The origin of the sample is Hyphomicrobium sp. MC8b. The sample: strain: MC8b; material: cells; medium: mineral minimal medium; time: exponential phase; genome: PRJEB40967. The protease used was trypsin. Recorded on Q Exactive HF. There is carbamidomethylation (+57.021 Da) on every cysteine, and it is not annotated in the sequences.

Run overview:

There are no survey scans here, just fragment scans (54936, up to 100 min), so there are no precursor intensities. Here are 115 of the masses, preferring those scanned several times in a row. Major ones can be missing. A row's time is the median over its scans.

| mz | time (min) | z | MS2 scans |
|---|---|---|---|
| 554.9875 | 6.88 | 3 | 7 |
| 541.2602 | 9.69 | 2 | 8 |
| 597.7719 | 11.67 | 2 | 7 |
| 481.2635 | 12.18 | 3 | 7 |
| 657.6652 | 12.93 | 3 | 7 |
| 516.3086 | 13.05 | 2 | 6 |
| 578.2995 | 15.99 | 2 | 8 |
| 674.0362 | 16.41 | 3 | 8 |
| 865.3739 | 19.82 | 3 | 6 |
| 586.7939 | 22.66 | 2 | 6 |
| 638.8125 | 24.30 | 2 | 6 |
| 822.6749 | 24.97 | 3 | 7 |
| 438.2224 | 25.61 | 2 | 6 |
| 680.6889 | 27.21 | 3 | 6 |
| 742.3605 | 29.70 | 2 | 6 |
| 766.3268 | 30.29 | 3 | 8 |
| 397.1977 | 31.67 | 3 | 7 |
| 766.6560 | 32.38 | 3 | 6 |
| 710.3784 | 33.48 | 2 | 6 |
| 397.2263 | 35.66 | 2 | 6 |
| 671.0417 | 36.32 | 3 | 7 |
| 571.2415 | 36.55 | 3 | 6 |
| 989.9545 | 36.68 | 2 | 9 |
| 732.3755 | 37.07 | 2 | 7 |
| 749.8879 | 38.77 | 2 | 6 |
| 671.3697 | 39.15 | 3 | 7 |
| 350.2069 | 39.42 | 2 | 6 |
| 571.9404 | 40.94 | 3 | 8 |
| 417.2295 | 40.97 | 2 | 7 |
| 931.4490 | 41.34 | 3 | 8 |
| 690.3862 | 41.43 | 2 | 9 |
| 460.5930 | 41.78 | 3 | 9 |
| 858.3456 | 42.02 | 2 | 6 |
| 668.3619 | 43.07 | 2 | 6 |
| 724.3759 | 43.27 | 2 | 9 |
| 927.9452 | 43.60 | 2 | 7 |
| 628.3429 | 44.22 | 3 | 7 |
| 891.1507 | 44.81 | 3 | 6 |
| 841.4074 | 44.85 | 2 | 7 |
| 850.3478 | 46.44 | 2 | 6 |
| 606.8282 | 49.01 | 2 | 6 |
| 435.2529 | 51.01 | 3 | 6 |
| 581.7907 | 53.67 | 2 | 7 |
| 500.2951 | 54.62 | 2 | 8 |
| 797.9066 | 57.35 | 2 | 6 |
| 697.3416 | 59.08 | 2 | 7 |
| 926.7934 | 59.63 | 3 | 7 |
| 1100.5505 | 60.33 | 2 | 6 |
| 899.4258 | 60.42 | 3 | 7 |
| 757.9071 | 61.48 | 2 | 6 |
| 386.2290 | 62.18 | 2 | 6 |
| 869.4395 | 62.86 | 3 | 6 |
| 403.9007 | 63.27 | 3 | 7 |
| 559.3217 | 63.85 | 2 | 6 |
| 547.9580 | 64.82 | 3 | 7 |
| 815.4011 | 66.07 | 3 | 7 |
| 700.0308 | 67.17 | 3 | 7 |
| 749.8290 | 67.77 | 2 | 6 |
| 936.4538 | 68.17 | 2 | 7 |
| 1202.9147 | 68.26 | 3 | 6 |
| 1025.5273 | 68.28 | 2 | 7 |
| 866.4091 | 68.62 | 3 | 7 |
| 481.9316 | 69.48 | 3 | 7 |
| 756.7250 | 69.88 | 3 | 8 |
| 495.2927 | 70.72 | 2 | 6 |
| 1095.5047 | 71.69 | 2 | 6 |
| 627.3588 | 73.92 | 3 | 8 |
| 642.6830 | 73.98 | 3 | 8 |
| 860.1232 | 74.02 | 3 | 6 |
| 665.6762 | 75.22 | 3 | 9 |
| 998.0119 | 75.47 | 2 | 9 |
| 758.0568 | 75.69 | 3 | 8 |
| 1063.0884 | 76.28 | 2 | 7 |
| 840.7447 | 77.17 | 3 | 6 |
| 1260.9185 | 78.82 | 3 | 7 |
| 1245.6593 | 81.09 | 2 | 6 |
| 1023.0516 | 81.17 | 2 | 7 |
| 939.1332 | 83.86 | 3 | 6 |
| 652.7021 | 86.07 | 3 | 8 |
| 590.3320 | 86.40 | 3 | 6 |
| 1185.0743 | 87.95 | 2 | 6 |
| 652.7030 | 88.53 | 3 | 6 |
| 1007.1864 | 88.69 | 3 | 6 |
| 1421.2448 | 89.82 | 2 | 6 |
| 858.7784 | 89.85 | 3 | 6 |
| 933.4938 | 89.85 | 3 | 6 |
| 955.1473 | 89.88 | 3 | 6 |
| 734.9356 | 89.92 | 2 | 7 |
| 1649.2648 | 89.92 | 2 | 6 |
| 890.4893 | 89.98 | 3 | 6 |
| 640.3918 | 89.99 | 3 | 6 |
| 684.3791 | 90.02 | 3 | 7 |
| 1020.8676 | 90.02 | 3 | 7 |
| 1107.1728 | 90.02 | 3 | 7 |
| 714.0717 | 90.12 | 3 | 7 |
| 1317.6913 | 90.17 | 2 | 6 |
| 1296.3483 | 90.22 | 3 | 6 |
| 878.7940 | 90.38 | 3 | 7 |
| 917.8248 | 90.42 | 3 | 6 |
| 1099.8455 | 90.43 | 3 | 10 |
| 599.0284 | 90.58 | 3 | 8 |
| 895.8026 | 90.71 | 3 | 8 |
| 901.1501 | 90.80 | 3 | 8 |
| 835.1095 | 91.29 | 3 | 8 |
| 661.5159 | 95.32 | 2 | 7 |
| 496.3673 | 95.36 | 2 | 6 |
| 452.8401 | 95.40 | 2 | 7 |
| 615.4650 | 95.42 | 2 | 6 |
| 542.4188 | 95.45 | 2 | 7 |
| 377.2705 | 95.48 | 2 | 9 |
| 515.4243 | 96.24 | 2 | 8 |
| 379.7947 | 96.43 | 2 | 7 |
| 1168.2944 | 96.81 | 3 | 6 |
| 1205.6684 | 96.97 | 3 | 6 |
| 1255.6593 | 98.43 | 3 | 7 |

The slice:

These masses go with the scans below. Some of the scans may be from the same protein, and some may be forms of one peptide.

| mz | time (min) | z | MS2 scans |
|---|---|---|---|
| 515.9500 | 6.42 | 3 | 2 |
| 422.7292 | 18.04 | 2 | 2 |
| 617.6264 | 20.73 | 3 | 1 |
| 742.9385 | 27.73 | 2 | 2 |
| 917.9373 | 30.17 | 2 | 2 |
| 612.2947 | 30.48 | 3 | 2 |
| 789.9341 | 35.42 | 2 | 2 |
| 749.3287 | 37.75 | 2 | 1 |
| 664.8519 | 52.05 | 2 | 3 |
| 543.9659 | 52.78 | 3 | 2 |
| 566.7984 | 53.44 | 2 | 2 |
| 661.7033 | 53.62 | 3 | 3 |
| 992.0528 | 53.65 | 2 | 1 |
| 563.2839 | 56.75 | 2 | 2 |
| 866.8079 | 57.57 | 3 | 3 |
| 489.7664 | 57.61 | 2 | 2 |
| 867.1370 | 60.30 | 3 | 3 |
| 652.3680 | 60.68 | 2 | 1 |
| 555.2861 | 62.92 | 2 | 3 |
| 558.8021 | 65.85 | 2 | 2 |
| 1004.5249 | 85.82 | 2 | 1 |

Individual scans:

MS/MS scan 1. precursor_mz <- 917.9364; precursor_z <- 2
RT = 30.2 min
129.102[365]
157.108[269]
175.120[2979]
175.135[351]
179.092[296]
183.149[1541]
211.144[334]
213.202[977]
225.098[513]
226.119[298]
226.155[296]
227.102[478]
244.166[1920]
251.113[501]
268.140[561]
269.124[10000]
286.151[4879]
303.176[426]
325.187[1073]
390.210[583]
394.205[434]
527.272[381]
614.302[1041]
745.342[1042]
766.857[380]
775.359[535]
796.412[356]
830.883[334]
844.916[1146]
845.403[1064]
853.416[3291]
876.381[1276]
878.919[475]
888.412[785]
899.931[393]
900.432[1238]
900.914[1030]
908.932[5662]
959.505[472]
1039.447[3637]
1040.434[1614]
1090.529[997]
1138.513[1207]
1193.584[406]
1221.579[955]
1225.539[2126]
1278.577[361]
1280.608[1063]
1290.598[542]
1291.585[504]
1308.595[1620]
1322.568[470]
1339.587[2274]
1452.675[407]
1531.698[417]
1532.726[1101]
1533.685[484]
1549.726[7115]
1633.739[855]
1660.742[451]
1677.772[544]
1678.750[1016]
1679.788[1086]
Ion assignments: no ion series assigned
Best hit: none found

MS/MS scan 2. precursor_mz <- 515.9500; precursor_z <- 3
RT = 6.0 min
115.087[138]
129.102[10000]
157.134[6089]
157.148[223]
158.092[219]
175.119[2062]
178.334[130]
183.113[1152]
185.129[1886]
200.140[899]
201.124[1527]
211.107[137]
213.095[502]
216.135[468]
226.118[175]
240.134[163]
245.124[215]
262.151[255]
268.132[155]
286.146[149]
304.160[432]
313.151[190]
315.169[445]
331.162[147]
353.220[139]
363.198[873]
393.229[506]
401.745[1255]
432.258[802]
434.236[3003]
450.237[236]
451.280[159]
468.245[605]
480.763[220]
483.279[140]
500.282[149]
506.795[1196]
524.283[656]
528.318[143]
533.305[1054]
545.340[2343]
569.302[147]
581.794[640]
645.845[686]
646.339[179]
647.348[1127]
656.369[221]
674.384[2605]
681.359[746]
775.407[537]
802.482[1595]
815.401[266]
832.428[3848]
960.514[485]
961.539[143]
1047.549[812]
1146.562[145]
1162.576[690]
Ion assignments:
ion	m/z
y1	175.119
y2	262.151
y3	363.198
y4	434.236
y5	533.305
y6	647.348
y7	775.407
y8	832.428
y9	960.514
y9²⁺	480.763
y10	1047.549
y10²⁺	524.283
y11	1162.576
y11²⁺	581.794
y12²⁺	645.845
y13²⁺	681.359
b2	185.129
y1-NH3	158.092
y2-NH3	245.124
y6-H2O²⁺	315.169
y8-NH3	815.401
a2	157.134
AK internal	200.140
SK internal	216.135
KDS-H2O internal	313.151
KDS internal	331.162
Best hit: AIAKDSKGQNVATSR 99%
Source protein: a variant or close relative of DNA-directed RNA polymerase subunit beta' (rpoC, A0A1I7ND08, Hyphomicrobium facile)

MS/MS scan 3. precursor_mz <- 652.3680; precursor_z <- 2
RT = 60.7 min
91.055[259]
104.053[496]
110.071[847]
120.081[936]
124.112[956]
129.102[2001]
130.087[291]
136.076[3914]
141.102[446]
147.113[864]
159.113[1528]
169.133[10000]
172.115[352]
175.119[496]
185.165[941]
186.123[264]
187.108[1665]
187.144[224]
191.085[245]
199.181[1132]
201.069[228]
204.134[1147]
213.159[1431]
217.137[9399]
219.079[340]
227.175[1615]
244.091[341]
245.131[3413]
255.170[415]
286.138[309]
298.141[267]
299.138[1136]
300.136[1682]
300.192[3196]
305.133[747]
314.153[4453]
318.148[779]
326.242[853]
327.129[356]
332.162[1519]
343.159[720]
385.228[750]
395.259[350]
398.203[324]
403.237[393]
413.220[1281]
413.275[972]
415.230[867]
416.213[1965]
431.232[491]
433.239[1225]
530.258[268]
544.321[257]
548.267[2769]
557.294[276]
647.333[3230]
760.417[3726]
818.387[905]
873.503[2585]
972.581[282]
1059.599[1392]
Ion assignments: no ion series assigned
Best hit: unknown

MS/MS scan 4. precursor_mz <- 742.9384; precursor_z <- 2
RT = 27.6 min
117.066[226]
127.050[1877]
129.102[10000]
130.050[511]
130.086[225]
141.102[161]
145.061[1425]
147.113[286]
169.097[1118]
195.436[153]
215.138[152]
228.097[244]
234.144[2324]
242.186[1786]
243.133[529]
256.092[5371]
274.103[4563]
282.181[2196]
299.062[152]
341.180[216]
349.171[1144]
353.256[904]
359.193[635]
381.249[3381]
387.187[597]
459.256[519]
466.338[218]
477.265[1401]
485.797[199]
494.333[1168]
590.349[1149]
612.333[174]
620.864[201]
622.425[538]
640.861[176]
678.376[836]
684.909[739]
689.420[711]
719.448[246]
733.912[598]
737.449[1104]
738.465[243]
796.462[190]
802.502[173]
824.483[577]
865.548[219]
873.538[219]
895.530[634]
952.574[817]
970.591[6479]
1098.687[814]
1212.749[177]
Ion assignments: no ion series assigned
Best hit: not identified

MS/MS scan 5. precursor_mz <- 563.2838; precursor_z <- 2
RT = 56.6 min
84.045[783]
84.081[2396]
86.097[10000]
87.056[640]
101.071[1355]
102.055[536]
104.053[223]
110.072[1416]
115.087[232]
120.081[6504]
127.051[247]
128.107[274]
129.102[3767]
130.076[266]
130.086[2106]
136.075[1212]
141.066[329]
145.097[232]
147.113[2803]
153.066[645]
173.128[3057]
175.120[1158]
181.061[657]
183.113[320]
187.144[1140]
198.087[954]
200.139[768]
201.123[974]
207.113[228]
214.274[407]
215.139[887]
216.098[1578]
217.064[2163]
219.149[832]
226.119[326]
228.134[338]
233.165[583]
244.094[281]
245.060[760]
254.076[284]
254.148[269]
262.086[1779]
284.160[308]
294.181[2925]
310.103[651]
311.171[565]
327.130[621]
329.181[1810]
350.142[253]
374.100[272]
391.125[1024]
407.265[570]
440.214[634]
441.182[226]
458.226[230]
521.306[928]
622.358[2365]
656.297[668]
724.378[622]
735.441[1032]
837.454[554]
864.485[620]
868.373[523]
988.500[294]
Ion assignments:
ion	m/z
y1	147.113
y2	294.181
y3	407.265
y4	521.306
y5	622.358
y6	735.441
y7	864.485
b2	262.086
b3	391.125
y1-H2O	129.102
y1-NH3	130.086
b2-CH4SO	198.087
b2-NH3	245.060
b3-CH4SO	327.130
b3-NH3	374.100
b4-CH4SO	440.214
IT-CO internal	187.144
NI-CO internal	200.139
IT internal	215.139
TN internal	216.098
NI internal	228.134
NE internal	244.094
ITN-H2O internal	311.171
ITN internal	329.181
NEIT internal	458.226
imm E-H2O	84.045
imm K-NH3	84.081
imm L/I	86.097
imm N	87.056
imm E	102.055
imm M	104.053
imm F	120.081
Best hit: M(+15.99)NEITNIFK 99%
Source protein: DNA-directed RNA polymerase subunit beta' (rpoC, A0A1I7ND08, Hyphomicrobium facile)

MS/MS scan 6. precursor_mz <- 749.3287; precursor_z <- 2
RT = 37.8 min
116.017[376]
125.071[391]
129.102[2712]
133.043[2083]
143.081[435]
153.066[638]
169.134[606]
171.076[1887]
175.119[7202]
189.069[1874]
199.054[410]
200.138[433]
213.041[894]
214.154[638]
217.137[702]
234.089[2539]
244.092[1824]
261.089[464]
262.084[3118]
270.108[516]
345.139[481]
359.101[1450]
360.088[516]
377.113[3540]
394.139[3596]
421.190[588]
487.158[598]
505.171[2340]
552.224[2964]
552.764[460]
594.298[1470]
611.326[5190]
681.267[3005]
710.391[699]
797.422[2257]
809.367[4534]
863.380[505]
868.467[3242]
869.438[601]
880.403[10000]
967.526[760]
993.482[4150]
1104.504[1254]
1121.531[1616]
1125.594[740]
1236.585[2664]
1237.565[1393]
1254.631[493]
Ion assignments:
ion	m/z
y1	175.119
y3	421.190
y4	552.224
y5	681.267
y6	809.367
y7	880.403
y8	993.482
y9	1121.531
y10	1236.585
b2	262.084
b3	377.113
b4	505.171
y7-NH3	863.380
y9-NH3	1104.504
y9-NH3²⁺	552.764
b3-H2O	359.101
b4-H2O	487.158
a1	133.043
a2	234.089
AK internal	200.138
DQ internal	244.092
EM internal	261.089
TDQ internal	345.139
Best hit: CTDQIAKEMMDR 99%
Source protein: a variant or close relative of DNA-directed RNA polymerase subunit beta' (rpoC, A0A1I7ND08, Hyphomicrobium facile)
Another precursor seems to contribute: IMEGTVASVPPQGGR (2+, m/z 749.89): y6 611.326, y7 710.391, y8 797.422, y9 868.467, y10 967.526, y12 1125.594

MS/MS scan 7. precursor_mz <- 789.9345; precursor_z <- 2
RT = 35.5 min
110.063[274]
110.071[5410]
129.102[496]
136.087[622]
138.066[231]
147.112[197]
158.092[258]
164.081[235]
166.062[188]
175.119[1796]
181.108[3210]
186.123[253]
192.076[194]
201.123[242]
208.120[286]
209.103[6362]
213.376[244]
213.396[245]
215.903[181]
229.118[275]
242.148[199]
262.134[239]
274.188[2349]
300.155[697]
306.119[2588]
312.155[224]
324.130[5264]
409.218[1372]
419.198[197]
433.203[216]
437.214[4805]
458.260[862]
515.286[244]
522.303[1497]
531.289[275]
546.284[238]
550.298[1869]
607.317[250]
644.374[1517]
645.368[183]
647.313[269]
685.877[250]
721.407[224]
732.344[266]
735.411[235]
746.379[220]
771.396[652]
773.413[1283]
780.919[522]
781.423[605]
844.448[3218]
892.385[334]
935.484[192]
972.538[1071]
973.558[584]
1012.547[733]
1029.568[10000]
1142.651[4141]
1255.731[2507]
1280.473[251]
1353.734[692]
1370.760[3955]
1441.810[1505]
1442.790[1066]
Ion assignments:
ion	m/z
y1	175.119
y2	274.188
y4	531.289
y5	644.374
y6	773.413
y7	844.448
y8	972.538
y9²⁺	522.303
y12	1370.760
y12²⁺	685.877
y13	1441.810
y13²⁺	721.407
b2	209.103
b6	607.317
b7	735.411
b9	935.484
y1-NH3	158.092
y12-NH3	1353.734
a2	181.108
precursor-H2O²⁺	780.919
precursor-NH3²⁺	781.423
EV-CO internal	201.123
EV internal	229.118
IQ internal	242.148
imm H	110.071
Best hit: HAE(+14.02)AIAKAEIQEVR 85%
Source protein: a variant or close relative of DNA-directed RNA polymerase subunit beta' (rpoC, A0A1I7ND08, Hyphomicrobium facile)

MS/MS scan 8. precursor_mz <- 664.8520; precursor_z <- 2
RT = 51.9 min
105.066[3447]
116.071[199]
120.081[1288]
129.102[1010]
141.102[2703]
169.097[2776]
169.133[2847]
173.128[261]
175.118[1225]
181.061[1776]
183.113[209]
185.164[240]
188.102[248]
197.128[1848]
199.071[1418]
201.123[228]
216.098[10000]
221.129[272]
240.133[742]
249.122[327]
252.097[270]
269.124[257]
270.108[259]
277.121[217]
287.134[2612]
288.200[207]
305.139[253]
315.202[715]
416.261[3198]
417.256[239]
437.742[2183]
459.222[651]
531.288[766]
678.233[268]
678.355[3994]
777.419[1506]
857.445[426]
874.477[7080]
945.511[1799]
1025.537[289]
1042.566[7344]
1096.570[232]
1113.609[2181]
Ion assignments:
ion	m/z
y1	175.118
y2	288.200
y3	416.261
y4	531.288
y5	678.355
y6	777.419
y7	874.477
y7²⁺	437.742
y8	945.511
y9	1042.566
y10	1113.609
b2	216.098
b3	287.134
y7-NH3	857.445
y9-NH3	1025.537
y10-NH3	1096.570
b2-NH3	199.071
b3-H2O	269.124
b3-NH3	270.108
a2	188.102
AP-CO internal	141.102
AP internal	169.097
PV-CO internal	169.133
PV internal	197.128
APA internal	240.133
PVFD internal	459.222
imm F	120.081
Best hit: SQAPAPVFDQIR 99%
Source protein: DNA-directed RNA polymerase subunit beta' (rpoC, A0A1I7ND08, Hyphomicrobium facile)

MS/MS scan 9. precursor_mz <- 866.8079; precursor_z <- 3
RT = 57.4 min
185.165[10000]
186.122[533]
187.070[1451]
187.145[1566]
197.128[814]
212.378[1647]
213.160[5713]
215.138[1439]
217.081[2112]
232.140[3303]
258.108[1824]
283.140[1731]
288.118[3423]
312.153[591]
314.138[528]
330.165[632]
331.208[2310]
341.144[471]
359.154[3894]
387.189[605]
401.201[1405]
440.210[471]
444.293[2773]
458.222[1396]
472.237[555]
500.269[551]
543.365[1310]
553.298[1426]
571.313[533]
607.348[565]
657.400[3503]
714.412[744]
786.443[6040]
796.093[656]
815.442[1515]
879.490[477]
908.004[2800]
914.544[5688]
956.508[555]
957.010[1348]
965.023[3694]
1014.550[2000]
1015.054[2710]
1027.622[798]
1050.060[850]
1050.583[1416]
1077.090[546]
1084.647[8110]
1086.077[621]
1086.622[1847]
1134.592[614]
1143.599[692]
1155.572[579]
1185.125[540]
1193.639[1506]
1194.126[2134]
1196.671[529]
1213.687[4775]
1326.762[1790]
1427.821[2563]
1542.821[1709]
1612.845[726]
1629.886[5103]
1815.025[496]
Ion assignments:
ion	m/z
y2	232.140
y3	331.208
y4	444.293
y5	543.365
y6	657.400
y7	786.443
y8	914.544
y9	1027.622
y10	1084.647
y11	1213.687
y11²⁺	607.348
y12	1326.762
y13	1427.821
y13²⁺	714.412
y14	1542.821
y15	1629.886
y15²⁺	815.442
y16²⁺	879.490
y17	1815.025
y17²⁺	908.004
y18²⁺	965.023
y19²⁺	1014.550
y20²⁺	1050.060
y23²⁺	1193.639
y23³⁺	796.093
b2	213.160
b5	500.269
b6	571.313
b22²⁺	1134.592
y11-NH3	1196.671
y15-NH3	1612.845
y18-NH3²⁺	956.508
y21-NH3²⁺	1077.090
y23-NH3²⁺	1185.125
b6-H2O	553.298
a2	185.165
GK internal	186.122
DA internal	187.070
LT-CO internal	187.145
LT-H2O internal	197.128
LT internal	215.138
TD internal	217.081
DAA internal	258.108
TDA internal	288.118
LTD-H2O internal	312.153
LTD internal	330.165
TDAA internal	359.154
LTDA internal	401.201
y19²⁺ iso1	1015.054
Best hit: VLTDAAVNGKSDTLEGLKENVIVGR 99%
Source protein: a variant or close relative of DNA-directed RNA polymerase subunit beta' (rpoC, A0A1I7ND08, Hyphomicrobium facile)

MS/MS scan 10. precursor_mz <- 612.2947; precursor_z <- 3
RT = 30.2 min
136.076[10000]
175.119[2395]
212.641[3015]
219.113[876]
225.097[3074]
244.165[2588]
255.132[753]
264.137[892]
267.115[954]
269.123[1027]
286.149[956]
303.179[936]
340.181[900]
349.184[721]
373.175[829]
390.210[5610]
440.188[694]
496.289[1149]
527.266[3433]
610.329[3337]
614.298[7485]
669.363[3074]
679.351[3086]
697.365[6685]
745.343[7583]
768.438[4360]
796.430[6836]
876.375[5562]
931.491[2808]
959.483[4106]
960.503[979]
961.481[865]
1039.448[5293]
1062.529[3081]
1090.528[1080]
Ion assignments: no ion series assigned
Best hit: not identified

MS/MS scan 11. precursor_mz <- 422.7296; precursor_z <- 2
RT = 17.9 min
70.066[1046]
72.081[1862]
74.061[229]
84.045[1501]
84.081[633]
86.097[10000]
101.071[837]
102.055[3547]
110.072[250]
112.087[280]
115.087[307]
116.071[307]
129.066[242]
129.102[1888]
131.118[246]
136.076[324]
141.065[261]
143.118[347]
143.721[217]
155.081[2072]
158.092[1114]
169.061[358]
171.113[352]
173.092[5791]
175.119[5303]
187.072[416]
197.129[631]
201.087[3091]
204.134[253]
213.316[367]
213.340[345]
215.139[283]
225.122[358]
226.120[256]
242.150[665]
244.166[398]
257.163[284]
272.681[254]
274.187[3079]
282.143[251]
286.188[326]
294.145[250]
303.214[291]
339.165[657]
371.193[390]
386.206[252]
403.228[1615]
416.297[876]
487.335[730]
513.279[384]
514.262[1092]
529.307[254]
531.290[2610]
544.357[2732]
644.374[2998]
Compared with scan 7, this peptide measures about 734.41 Da lighter. The peaks in common include scan 7's y1, y2, y4 and y5.
Ion assignments:
ion	m/z
y1	175.119
y2	274.187
y3	403.228
y4	531.290
y5	644.374
b2	201.087
y1-NH3	158.092
y2-NH3	257.163
y3-NH3	386.206
y4-H2O	513.279
y4-NH3	514.262
a2	173.092
IQ internal	242.150
EIQ internal	371.193
imm V	72.081
imm E-H2O	84.045
imm L/I	86.097
imm Q	101.071
imm E	102.055
imm R-NH3	112.087
Best hit: AEIQEVR 90%
Source protein: a variant or close relative of DNA-directed RNA polymerase subunit beta' (rpoC, A0A1I7ND08, Hyphomicrobium facile)

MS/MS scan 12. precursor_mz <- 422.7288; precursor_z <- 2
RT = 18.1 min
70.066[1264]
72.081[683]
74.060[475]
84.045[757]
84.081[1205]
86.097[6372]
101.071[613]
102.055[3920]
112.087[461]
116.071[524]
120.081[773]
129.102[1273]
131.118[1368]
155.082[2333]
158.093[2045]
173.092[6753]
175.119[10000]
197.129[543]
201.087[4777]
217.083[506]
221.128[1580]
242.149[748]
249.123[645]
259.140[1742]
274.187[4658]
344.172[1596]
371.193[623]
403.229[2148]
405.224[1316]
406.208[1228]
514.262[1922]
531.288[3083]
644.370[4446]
The same precursor as scan 11 and at about the same time. The peaks in common include that scan's b2, y1, y2, y3, y4 and y5.
Ion assignments:
ion	m/z
y1	175.119
y2	274.187
y3	403.229
y4	531.288
y5	644.370
b2	201.087
y1-NH3	158.093
y4-NH3	514.262
a2	173.092
IQ internal	242.149
EIQ internal	371.193
imm V	72.081
imm E-H2O	84.045
imm L/I	86.097
imm Q	101.071
imm E	102.055
imm R-NH3	112.087
Best hit: AEIQEVR 90%
Source protein: a variant or close relative of DNA-directed RNA polymerase subunit beta' (rpoC, A0A1I7ND08, Hyphomicrobium facile)

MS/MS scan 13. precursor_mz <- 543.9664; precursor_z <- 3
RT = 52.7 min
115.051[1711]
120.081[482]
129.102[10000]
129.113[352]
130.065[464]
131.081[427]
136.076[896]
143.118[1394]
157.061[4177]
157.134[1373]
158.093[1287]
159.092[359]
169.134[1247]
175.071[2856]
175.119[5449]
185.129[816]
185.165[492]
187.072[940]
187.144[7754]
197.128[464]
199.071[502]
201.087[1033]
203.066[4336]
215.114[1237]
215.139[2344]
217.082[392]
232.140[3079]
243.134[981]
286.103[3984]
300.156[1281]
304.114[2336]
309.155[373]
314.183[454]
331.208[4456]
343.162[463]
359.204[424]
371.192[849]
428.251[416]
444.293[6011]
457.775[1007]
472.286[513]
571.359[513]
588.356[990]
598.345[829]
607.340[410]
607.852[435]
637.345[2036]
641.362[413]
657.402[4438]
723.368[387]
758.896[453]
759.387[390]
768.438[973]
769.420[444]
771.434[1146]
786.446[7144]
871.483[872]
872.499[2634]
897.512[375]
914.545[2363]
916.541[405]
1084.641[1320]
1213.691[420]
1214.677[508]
Compared with scan 9, this peptide measures about 968.52 Da lighter. Recurring here: that scan's y2, y3, y4, y6, y7, y8, y10 and y11.
Ion assignments:
ion	m/z
y1	175.119
y2	232.140
y3	331.208
y4	444.293
y6	657.402
y7	786.446
y8	914.545
y8²⁺	457.775
y10	1084.641
y11	1213.691
b2	203.066
b3	304.114
y1-NH3	158.093
y2-NH3	215.114
y3-NH3	314.183
y7-H2O	768.438
y7-NH3	769.420
y8-NH3	897.512
y11-H2O²⁺	598.345
b3-H2O	286.103
a2	175.071
EG internal	187.072
TL-CO internal	187.144
TL-H2O internal	197.128
DT-H2O internal	199.071
TL internal	215.139
DT internal	217.082
LE internal	243.134
LEG internal	300.156
ENV internal	343.162
EGLK internal	428.251
imm R	129.113
Best hit: SDTLEGLKENVIVGR 99%
Source protein: a variant or close relative of DNA-directed RNA polymerase subunit beta' (rpoC, A0A1I7ND08, Hyphomicrobium facile)

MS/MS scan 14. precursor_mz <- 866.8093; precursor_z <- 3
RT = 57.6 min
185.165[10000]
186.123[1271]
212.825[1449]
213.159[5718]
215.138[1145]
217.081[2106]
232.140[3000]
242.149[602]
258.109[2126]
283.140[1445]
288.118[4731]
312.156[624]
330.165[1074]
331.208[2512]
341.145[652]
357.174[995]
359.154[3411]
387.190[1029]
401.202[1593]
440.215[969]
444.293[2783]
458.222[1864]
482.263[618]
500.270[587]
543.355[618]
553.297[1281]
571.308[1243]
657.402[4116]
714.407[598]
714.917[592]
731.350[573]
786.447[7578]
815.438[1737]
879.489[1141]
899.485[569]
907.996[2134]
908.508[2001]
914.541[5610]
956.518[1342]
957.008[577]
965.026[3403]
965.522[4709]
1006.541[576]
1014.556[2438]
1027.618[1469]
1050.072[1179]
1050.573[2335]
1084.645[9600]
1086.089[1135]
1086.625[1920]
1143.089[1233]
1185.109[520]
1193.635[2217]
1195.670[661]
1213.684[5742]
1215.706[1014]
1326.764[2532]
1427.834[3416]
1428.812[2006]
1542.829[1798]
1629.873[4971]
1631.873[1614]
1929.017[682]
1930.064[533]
The same precursor as scan 9 and at about the same time. The peaks in common include that scan's y15, y15²⁺, y16²⁺, y17²⁺, y18²⁺, y19²⁺, y20²⁺ and y23²⁺.
Ion assignments:
ion	m/z
y2	232.140
y3	331.208
y4	444.293
y5	543.355
y6	657.402
y7	786.447
y8	914.541
y9	1027.618
y10	1084.645
y11	1213.684
y12	1326.764
y13	1427.834
y13²⁺	714.407
y14	1542.829
y15	1629.873
y15²⁺	815.438
y16²⁺	879.489
y17²⁺	907.996
y18	1929.017
y18²⁺	965.026
y19²⁺	1014.556
y20²⁺	1050.072
y22²⁺	1143.089
y23²⁺	1193.635
b2	213.159
b5	500.270
b6	571.308
y11-H2O	1195.670
y17-NH3²⁺	899.485
y18-NH3²⁺	956.518
y23-NH3²⁺	1185.109
b5-H2O	482.263
b6-H2O	553.297
a2	185.165
GK internal	186.123
LT internal	215.138
TD internal	217.081
AAV internal	242.149
DAA internal	258.109
TDA internal	288.118
LTD-H2O internal	312.156
LTD internal	330.165
DAAV internal	357.174
TDAA internal	359.154
LTDA internal	401.202
y18²⁺ iso1	965.522
y20²⁺ iso1	1050.573
Best hit: VLTDAAVNGKSDTLEGLKENVIVGR 99%
Source protein: a variant or close relative of DNA-directed RNA polymerase subunit beta' (rpoC, A0A1I7ND08, Hyphomicrobium facile)

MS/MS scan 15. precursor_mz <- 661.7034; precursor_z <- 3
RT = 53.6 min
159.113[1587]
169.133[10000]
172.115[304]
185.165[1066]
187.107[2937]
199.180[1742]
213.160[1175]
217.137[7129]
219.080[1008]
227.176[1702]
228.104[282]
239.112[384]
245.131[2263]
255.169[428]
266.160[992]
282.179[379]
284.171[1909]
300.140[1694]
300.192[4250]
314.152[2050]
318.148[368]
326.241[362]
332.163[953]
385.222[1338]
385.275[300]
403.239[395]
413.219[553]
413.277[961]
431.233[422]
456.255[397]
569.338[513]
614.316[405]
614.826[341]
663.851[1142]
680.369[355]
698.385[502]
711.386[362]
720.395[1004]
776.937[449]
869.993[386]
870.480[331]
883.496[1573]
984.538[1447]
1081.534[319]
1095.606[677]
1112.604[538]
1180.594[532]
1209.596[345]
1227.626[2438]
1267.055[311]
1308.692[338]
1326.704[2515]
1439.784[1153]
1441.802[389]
Ion assignments:
ion	m/z
y2	284.171
y3	385.222
y4	456.255
y5	569.338
y6	698.385
y9	984.538
y10	1112.604
y11	1227.626
y11²⁺	614.316
y12	1326.704
y12²⁺	663.851
y13	1439.784
y13²⁺	720.395
y14²⁺	776.937
y16²⁺	869.993
b2	245.131
b3	332.163
b4	431.233
y2-H2O	266.160
y6-H2O	680.369
y12-H2O	1308.692
y13-H2O²⁺	711.386
b3-H2O	314.152
b4-H2O	413.219
a2	217.137
a4	403.239
SV-CO internal	159.113
VI-CO internal	185.165
SV internal	187.107
II-CO internal	199.180
VI internal	213.160
MS internal	219.080
II internal	227.176
TH internal	239.112
SVI-H2O internal	282.179
MSV-H2O internal	300.140
SVI internal	300.192
MSV internal	318.148
VII internal	326.241
SVII internal	413.277
Best hit: IMSVIIVDQSGK(+14.02)ELATHK 55%; else IMSVIIVD(+14.02)QSGKELATHK 10%
Source protein: a variant or close relative of DNA-directed RNA polymerase subunit beta' (rpoC, A0A1I7ND08, Hyphomicrobium facile), if the peptide is right

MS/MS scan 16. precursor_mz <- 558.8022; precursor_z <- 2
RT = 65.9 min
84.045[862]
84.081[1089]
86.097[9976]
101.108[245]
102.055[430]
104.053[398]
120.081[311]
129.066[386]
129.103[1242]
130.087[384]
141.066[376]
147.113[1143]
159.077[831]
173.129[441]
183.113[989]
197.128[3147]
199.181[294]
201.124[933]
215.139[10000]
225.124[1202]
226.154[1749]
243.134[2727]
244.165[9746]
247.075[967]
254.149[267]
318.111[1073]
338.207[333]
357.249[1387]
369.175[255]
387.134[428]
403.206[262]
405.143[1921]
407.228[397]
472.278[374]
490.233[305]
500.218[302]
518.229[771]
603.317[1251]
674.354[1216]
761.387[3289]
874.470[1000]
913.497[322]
Ion assignments:
ion	m/z
y1	147.113
y2	244.165
y3	357.249
y4	472.278
y5	603.317
y6	674.354
y7	761.387
y8	874.470
b2	243.134
y1-H2O	129.103
y1-NH3	130.087
y2-H2O	226.154
b2-H2O	225.124
b3-H2O	338.207
a1	102.055
a2	215.139
SA-H2O internal	141.066
SA internal	159.077
LS-CO internal	173.129
LS-H2O internal	183.113
LS internal	201.124
MD internal	247.075
AMD internal	318.111
SAMD internal	405.143
imm E-H2O	84.045
imm K-NH3	84.081
imm L/I	86.097
imm K	101.108
imm M	104.053
Best hit: ELLSAMDLPK 99%
Source protein: a variant or close relative of DNA-directed RNA polymerase subunit beta' (rpoC, A0A1I7ND08, Hyphomicrobium facile)

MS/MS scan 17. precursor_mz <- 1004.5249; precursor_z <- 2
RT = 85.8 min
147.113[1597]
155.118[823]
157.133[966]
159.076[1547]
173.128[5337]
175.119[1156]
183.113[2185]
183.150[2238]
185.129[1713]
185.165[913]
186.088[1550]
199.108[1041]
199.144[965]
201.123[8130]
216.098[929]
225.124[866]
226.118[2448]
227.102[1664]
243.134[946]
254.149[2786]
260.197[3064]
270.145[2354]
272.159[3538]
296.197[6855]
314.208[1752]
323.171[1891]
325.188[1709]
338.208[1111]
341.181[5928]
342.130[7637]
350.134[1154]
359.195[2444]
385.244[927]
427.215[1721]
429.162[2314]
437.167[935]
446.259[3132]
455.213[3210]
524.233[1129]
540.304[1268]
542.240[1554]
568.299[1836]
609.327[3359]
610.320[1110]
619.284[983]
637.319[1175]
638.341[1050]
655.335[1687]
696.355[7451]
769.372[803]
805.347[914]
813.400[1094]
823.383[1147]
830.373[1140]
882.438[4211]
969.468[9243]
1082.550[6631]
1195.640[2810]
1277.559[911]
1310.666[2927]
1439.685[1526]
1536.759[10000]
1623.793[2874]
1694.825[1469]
Ion assignments:
ion	m/z
y1	147.113
y2	260.197
y4	446.259
y5	609.327
y6	696.355
y7	882.438
y8	969.468
y9	1082.550
y10	1195.640
y11	1310.666
y13	1536.759
y14	1623.793
y15	1694.825
b2	201.123
b3	314.208
b4	385.244
b8	813.400
b2-H2O	183.113
b3-H2O	296.197
a2	173.128
IA-CO internal	157.133
AS internal	159.076
IA internal	185.129
PE-CO internal	199.108
EI-H2O internal	225.124
PE internal	227.102
EI internal	243.134
SIA-H2O internal	254.149
SIA internal	272.159
PED internal	342.130
YGE internal	350.134
SIAS internal	359.195
SPED internal	429.162
SYGE internal	437.167
PEDI internal	455.213
PEDIL internal	568.299
Best hit: ISIASPEDILSWSYGEIK 90%
Source protein: DNA-directed RNA polymerase subunit beta' (rpoC, A0A1I7ND08, Hyphomicrobium facile)

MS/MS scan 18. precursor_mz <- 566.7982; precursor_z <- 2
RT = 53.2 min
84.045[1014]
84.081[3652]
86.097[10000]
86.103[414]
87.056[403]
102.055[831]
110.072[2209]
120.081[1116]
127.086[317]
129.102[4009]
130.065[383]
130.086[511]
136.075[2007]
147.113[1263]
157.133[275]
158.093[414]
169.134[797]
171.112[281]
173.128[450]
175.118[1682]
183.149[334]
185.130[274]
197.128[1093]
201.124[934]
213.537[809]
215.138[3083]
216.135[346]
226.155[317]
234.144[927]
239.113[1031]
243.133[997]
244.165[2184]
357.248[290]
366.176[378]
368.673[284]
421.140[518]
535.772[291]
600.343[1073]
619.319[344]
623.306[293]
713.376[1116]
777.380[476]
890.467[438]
Relative to scan 16, the neutral mass is about 15.99 Da heavier. The peaks in common include scan 16's b2, y1, y2 and y3. Shifted by that mass: that scan's y5 to 619.319, y7 to 777.380, y8 to 890.467.
Ion assignments:
ion	m/z
y1	147.113
y2	244.165
y3	357.248
y5	619.319
y7	777.380
y8	890.467
b2	243.133
y1-H2O	129.102
y1-NH3	130.086
y2-H2O	226.155
y7-CH4SO	713.376
a1	102.055
a2	215.138
LS-CO internal	173.128
LS internal	201.124
SAM(+15.99)D internal	421.140
imm E-H2O	84.045
imm K-NH3	84.081
imm L/I	86.097
Best hit: ELLSAM(+15.99)DLPK 99%
Source protein: a variant or close relative of DNA-directed RNA polymerase subunit beta' (rpoC, A0A1I7ND08, Hyphomicrobium facile)

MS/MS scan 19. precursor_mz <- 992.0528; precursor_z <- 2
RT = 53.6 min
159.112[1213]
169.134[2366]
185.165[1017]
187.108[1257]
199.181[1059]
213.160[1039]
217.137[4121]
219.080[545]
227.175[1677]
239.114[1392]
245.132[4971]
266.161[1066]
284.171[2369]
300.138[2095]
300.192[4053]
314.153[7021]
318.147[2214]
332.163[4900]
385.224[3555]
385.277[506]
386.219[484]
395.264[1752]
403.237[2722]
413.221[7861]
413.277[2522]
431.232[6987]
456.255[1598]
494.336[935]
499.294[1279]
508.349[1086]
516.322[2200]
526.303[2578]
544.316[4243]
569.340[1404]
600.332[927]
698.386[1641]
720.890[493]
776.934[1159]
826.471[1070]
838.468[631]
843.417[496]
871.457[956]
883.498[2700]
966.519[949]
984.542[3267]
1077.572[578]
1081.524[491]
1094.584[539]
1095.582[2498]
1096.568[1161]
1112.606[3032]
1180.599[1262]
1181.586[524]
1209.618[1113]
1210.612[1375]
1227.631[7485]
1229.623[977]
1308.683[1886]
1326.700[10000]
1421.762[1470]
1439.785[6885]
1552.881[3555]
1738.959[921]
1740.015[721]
Ion assignments:
ion	m/z
y2	284.171
y4	456.255
y5	569.340
y6	698.386
y9	984.542
y10	1112.606
y11	1227.631
y12	1326.700
y13	1439.785
y14	1552.881
y14²⁺	776.934
y15²⁺	826.471
y16	1738.959
b2	245.132
b3	332.163
b4	431.232
b5	544.316
y2-H2O	266.161
y10-H2O	1094.584
y10-NH3	1095.582
y11-H2O	1209.618
y11-NH3	1210.612
y12-H2O	1308.683
y13-H2O	1421.762
b3-H2O	314.153
b4-H2O	413.221
b5-H2O	526.303
a2	217.137
a4	403.237
a5	516.322
SV-CO internal	159.112
VI-CO internal	185.165
SV internal	187.108
II-CO internal	199.181
VI internal	213.160
MS internal	219.080
II internal	227.175
TH internal	239.114
MSV-H2O internal	300.138
SVI internal	300.192
MSV internal	318.147
SVII internal	413.277
Best hit: IMSVIIVDQSGK(+14.02)ELATHK 60%; else IMSVIIVDQSGKE(+14.02)LATHK 10%
Source protein: a variant or close relative of DNA-directed RNA polymerase subunit beta' (rpoC, A0A1I7ND08, Hyphomicrobium facile), if the peptide is right

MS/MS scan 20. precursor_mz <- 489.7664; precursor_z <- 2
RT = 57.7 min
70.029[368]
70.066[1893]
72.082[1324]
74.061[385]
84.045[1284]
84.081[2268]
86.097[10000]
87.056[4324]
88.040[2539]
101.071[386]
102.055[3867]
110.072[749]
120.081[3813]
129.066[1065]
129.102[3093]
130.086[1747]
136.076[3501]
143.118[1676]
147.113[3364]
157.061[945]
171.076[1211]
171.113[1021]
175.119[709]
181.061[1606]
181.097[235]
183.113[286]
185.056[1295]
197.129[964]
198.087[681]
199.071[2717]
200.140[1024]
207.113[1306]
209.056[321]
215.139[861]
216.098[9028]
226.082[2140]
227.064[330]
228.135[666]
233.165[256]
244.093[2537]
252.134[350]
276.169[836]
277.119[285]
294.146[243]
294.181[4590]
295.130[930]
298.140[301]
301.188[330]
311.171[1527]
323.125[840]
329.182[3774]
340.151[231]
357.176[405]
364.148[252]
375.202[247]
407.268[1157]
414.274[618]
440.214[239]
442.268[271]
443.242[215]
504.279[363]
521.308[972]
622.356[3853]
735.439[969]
Relative to scan 5, the neutral mass is about 147.03 Da lighter. The peaks in common include scan 5's y1, y2, y3, y4, y5 and y6. Shifted by that mass: that scan's b3 to 244.093 (b2 here).
Ion assignments:
ion	m/z
y1	147.113
y2	294.181
y3	407.268
y4	521.308
y5	622.356
y6	735.439
b2	244.093
b3	357.176
y1-H2O	129.102
y1-NH3	130.086
y2-H2O	276.169
y4-NH3	504.279
b2-H2O	226.082
b2-NH3	227.064
b3-NH3	340.151
b4-H2O	440.214
a1	87.056
a2	216.098
a3	329.182
IT-H2O internal	197.129
NI-CO internal	200.140
IT internal	215.139
NI internal	228.135
NIF internal	375.202
ITNI internal	442.268
imm T	74.061
imm E-H2O	84.045
imm K-NH3	84.081
imm L/I	86.097
imm E	102.055
imm F	120.081
Best hit: NEITNIFK 99%
Source protein: DNA-directed RNA polymerase subunit beta' (rpoC, A0A1I7ND08, Hyphomicrobium facile)

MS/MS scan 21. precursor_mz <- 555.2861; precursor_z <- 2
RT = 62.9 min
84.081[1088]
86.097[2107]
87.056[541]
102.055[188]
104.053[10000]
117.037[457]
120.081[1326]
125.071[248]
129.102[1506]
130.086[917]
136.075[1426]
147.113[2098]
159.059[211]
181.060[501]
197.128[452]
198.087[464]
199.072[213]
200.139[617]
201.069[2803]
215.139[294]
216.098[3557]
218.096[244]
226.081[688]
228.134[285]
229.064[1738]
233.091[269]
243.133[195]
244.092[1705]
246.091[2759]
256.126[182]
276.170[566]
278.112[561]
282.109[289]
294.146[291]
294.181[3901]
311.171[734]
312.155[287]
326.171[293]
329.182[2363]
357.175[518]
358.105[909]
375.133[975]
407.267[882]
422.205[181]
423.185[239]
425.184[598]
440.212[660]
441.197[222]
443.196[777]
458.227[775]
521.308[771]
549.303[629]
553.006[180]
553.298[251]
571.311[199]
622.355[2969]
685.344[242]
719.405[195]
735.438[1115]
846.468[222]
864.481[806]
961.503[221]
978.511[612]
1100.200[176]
Relative to scan 5, the neutral mass is about 16.00 Da lighter. Recurring here: that scan's y1, y2, y3, y4, y5, y6 and y7. Moved by the same mass: scan 5's b2 to 246.091, b3 to 375.133.
Ion assignments:
ion	m/z
y1	147.113
y2	294.181
y3	407.267
y4	521.308
y5	622.355
y6	735.438
y7	864.481
b2	246.091
b3	375.133
y1-H2O	129.102
y1-NH3	130.086
y2-H2O	276.170
y7-H2O	846.468
y8-NH3	961.503
b2-NH3	229.064
b3-NH3	358.105
a2	218.096
IT-H2O internal	197.128
TN-H2O internal	198.087
NI-CO internal	200.139
IT internal	215.139
TN internal	216.098
NE-H2O internal	226.081
NI internal	228.134
EI internal	243.133
NE internal	244.092
ITN-H2O internal	311.171
ITN internal	329.182
NEI internal	357.175
NEIT internal	458.227
imm K-NH3	84.081
imm L/I	86.097
imm N	87.056
imm E	102.055
imm M	104.053
imm F	120.081
Best hit: MNEITNIFK 99%
Source protein: DNA-directed RNA polymerase subunit beta' (rpoC, A0A1I7ND08, Hyphomicrobium facile)

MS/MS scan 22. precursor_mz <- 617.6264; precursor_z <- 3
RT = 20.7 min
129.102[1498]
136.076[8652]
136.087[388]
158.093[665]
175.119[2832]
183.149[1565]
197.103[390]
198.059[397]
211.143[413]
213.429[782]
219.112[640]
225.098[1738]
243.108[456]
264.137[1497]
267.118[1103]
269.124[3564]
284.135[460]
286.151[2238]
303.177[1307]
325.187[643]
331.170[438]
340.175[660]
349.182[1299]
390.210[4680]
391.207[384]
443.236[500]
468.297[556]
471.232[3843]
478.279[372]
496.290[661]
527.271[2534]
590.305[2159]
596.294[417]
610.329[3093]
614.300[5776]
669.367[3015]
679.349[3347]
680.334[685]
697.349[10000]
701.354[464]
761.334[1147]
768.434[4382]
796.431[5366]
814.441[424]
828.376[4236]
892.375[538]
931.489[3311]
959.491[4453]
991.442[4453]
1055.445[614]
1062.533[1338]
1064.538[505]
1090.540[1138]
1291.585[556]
Ion assignments: no ion series assigned
Best hit: no peptide assigned

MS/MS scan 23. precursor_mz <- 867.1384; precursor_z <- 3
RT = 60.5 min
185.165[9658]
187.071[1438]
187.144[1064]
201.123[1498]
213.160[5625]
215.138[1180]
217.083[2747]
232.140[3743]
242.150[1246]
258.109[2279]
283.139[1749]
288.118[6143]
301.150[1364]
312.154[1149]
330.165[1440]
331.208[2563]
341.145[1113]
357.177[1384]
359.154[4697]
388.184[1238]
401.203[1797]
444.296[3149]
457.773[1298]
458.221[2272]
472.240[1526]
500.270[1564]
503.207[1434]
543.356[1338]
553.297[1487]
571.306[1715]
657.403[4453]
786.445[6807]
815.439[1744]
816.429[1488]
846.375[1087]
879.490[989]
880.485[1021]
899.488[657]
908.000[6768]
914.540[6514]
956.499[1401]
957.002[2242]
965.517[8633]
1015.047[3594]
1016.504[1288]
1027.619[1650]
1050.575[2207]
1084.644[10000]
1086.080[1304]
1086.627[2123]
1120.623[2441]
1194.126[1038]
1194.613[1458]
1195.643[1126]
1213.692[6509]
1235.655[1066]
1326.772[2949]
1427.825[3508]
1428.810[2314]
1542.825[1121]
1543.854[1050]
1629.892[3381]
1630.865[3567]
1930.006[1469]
Relative to scan 14, this peptide measures about 0.99 Da heavier. The peaks in common include scan 14's y11, y12, y13, y14, y15, y15²⁺, y16²⁺ and y17²⁺. Moved by the same mass, divided by the ion's charge: that scan's y18 to 1930.006, y18²⁺ to 965.517, y19²⁺ to 1015.047, y20²⁺ to 1050.575, y23²⁺ to 1194.126.
Ion assignments:
ion	m/z
y2	232.140
y3	331.208
y4	444.296
y5	543.356
y6	657.403
y7	786.445
y8	914.540
y8²⁺	457.773
y9	1027.619
y10	1084.644
y11	1213.692
y12	1326.772
y13	1427.825
y14	1542.825
y15	1629.892
y15²⁺	815.439
y16²⁺	879.490
y17²⁺	908.000
y18	1930.006
y18²⁺	965.517
y19²⁺	1015.047
y20²⁺	1050.575
y21²⁺	1086.080
y23²⁺	1194.126
b2	213.160
b5	500.270
b6	571.306
y17-NH3²⁺	899.488
y18-H2O²⁺	956.499
y18-NH3²⁺	957.002
b6-H2O	553.297
a2	185.165
DA internal	187.071
LT-CO internal	187.144
LT internal	215.138
TD internal	217.083
AAV internal	242.150
DAA internal	258.109
TDA internal	288.118
N(+0.98)GK internal	301.150
LTD-H2O internal	312.154
LTD internal	330.165
DAAV internal	357.177
TDAA internal	359.154
N(+0.98)GKS internal	388.184
LTDA internal	401.203
Best hit: VLTDAAVN(+0.98)GKSDTLEGLKENVIVGR 99%
Source protein: a variant or close relative of DNA-directed RNA polymerase subunit beta' (rpoC, A0A1I7ND08, Hyphomicrobium facile)

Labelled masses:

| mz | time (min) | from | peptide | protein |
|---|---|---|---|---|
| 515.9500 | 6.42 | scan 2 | AIAKDSKGQNVATSR | a variant or close relative of rpoC |
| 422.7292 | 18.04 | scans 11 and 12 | AEIQEVR | a variant or close relative of rpoC |
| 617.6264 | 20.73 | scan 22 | not assigned | - |
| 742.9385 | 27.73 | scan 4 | not assigned | - |
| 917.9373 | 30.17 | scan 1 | not assigned | - |
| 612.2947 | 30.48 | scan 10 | not assigned | - |
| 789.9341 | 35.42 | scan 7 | HAE(+14.02)AIAKAEIQEVR | a variant or close relative of rpoC |
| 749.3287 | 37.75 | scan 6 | CTDQIAKEMMDR | a variant or close relative of rpoC |
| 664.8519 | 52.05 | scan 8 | SQAPAPVFDQIR | rpoC |
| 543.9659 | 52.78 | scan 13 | SDTLEGLKENVIVGR | a variant or close relative of rpoC |
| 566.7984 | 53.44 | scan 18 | ELLSAM(+15.99)DLPK | a variant or close relative of rpoC |
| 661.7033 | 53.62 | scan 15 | IMSVIIVDQSGK(+14.02)ELATHK (uncertain) | a variant or close relative of rpoC, if the peptide is right |
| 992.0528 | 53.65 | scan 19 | IMSVIIVDQSGK(+14.02)ELATHK (uncertain) | a variant or close relative of rpoC, if the peptide is right |
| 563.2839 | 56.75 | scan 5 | M(+15.99)NEITNIFK | rpoC |
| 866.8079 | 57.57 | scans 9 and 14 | VLTDAAVNGKSDTLEGLKENVIVGR | a variant or close relative of rpoC |
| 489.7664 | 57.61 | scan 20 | NEITNIFK | rpoC |
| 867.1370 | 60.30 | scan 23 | VLTDAAVN(+0.98)GKSDTLEGLKENVIVGR | a variant or close relative of rpoC |
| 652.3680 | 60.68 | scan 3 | not assigned | - |
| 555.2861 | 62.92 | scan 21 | MNEITNIFK | rpoC |
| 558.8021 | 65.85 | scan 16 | ELLSAMDLPK | a variant or close relative of rpoC |
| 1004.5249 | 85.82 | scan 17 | ISIASPEDILSWSYGEIK | rpoC |

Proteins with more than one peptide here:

- Scans 2, 5, 6, 7, 8, 9, 11, 12, 13, 14, 16, 17, 18, 20, 21 and 23: 11 peptides of DNA-directed RNA polymerase subunit beta' (rpoC, A0A1I7ND08, Hyphomicrobium facile) or of its close relatives. Scans 15 and 19 may belong here too.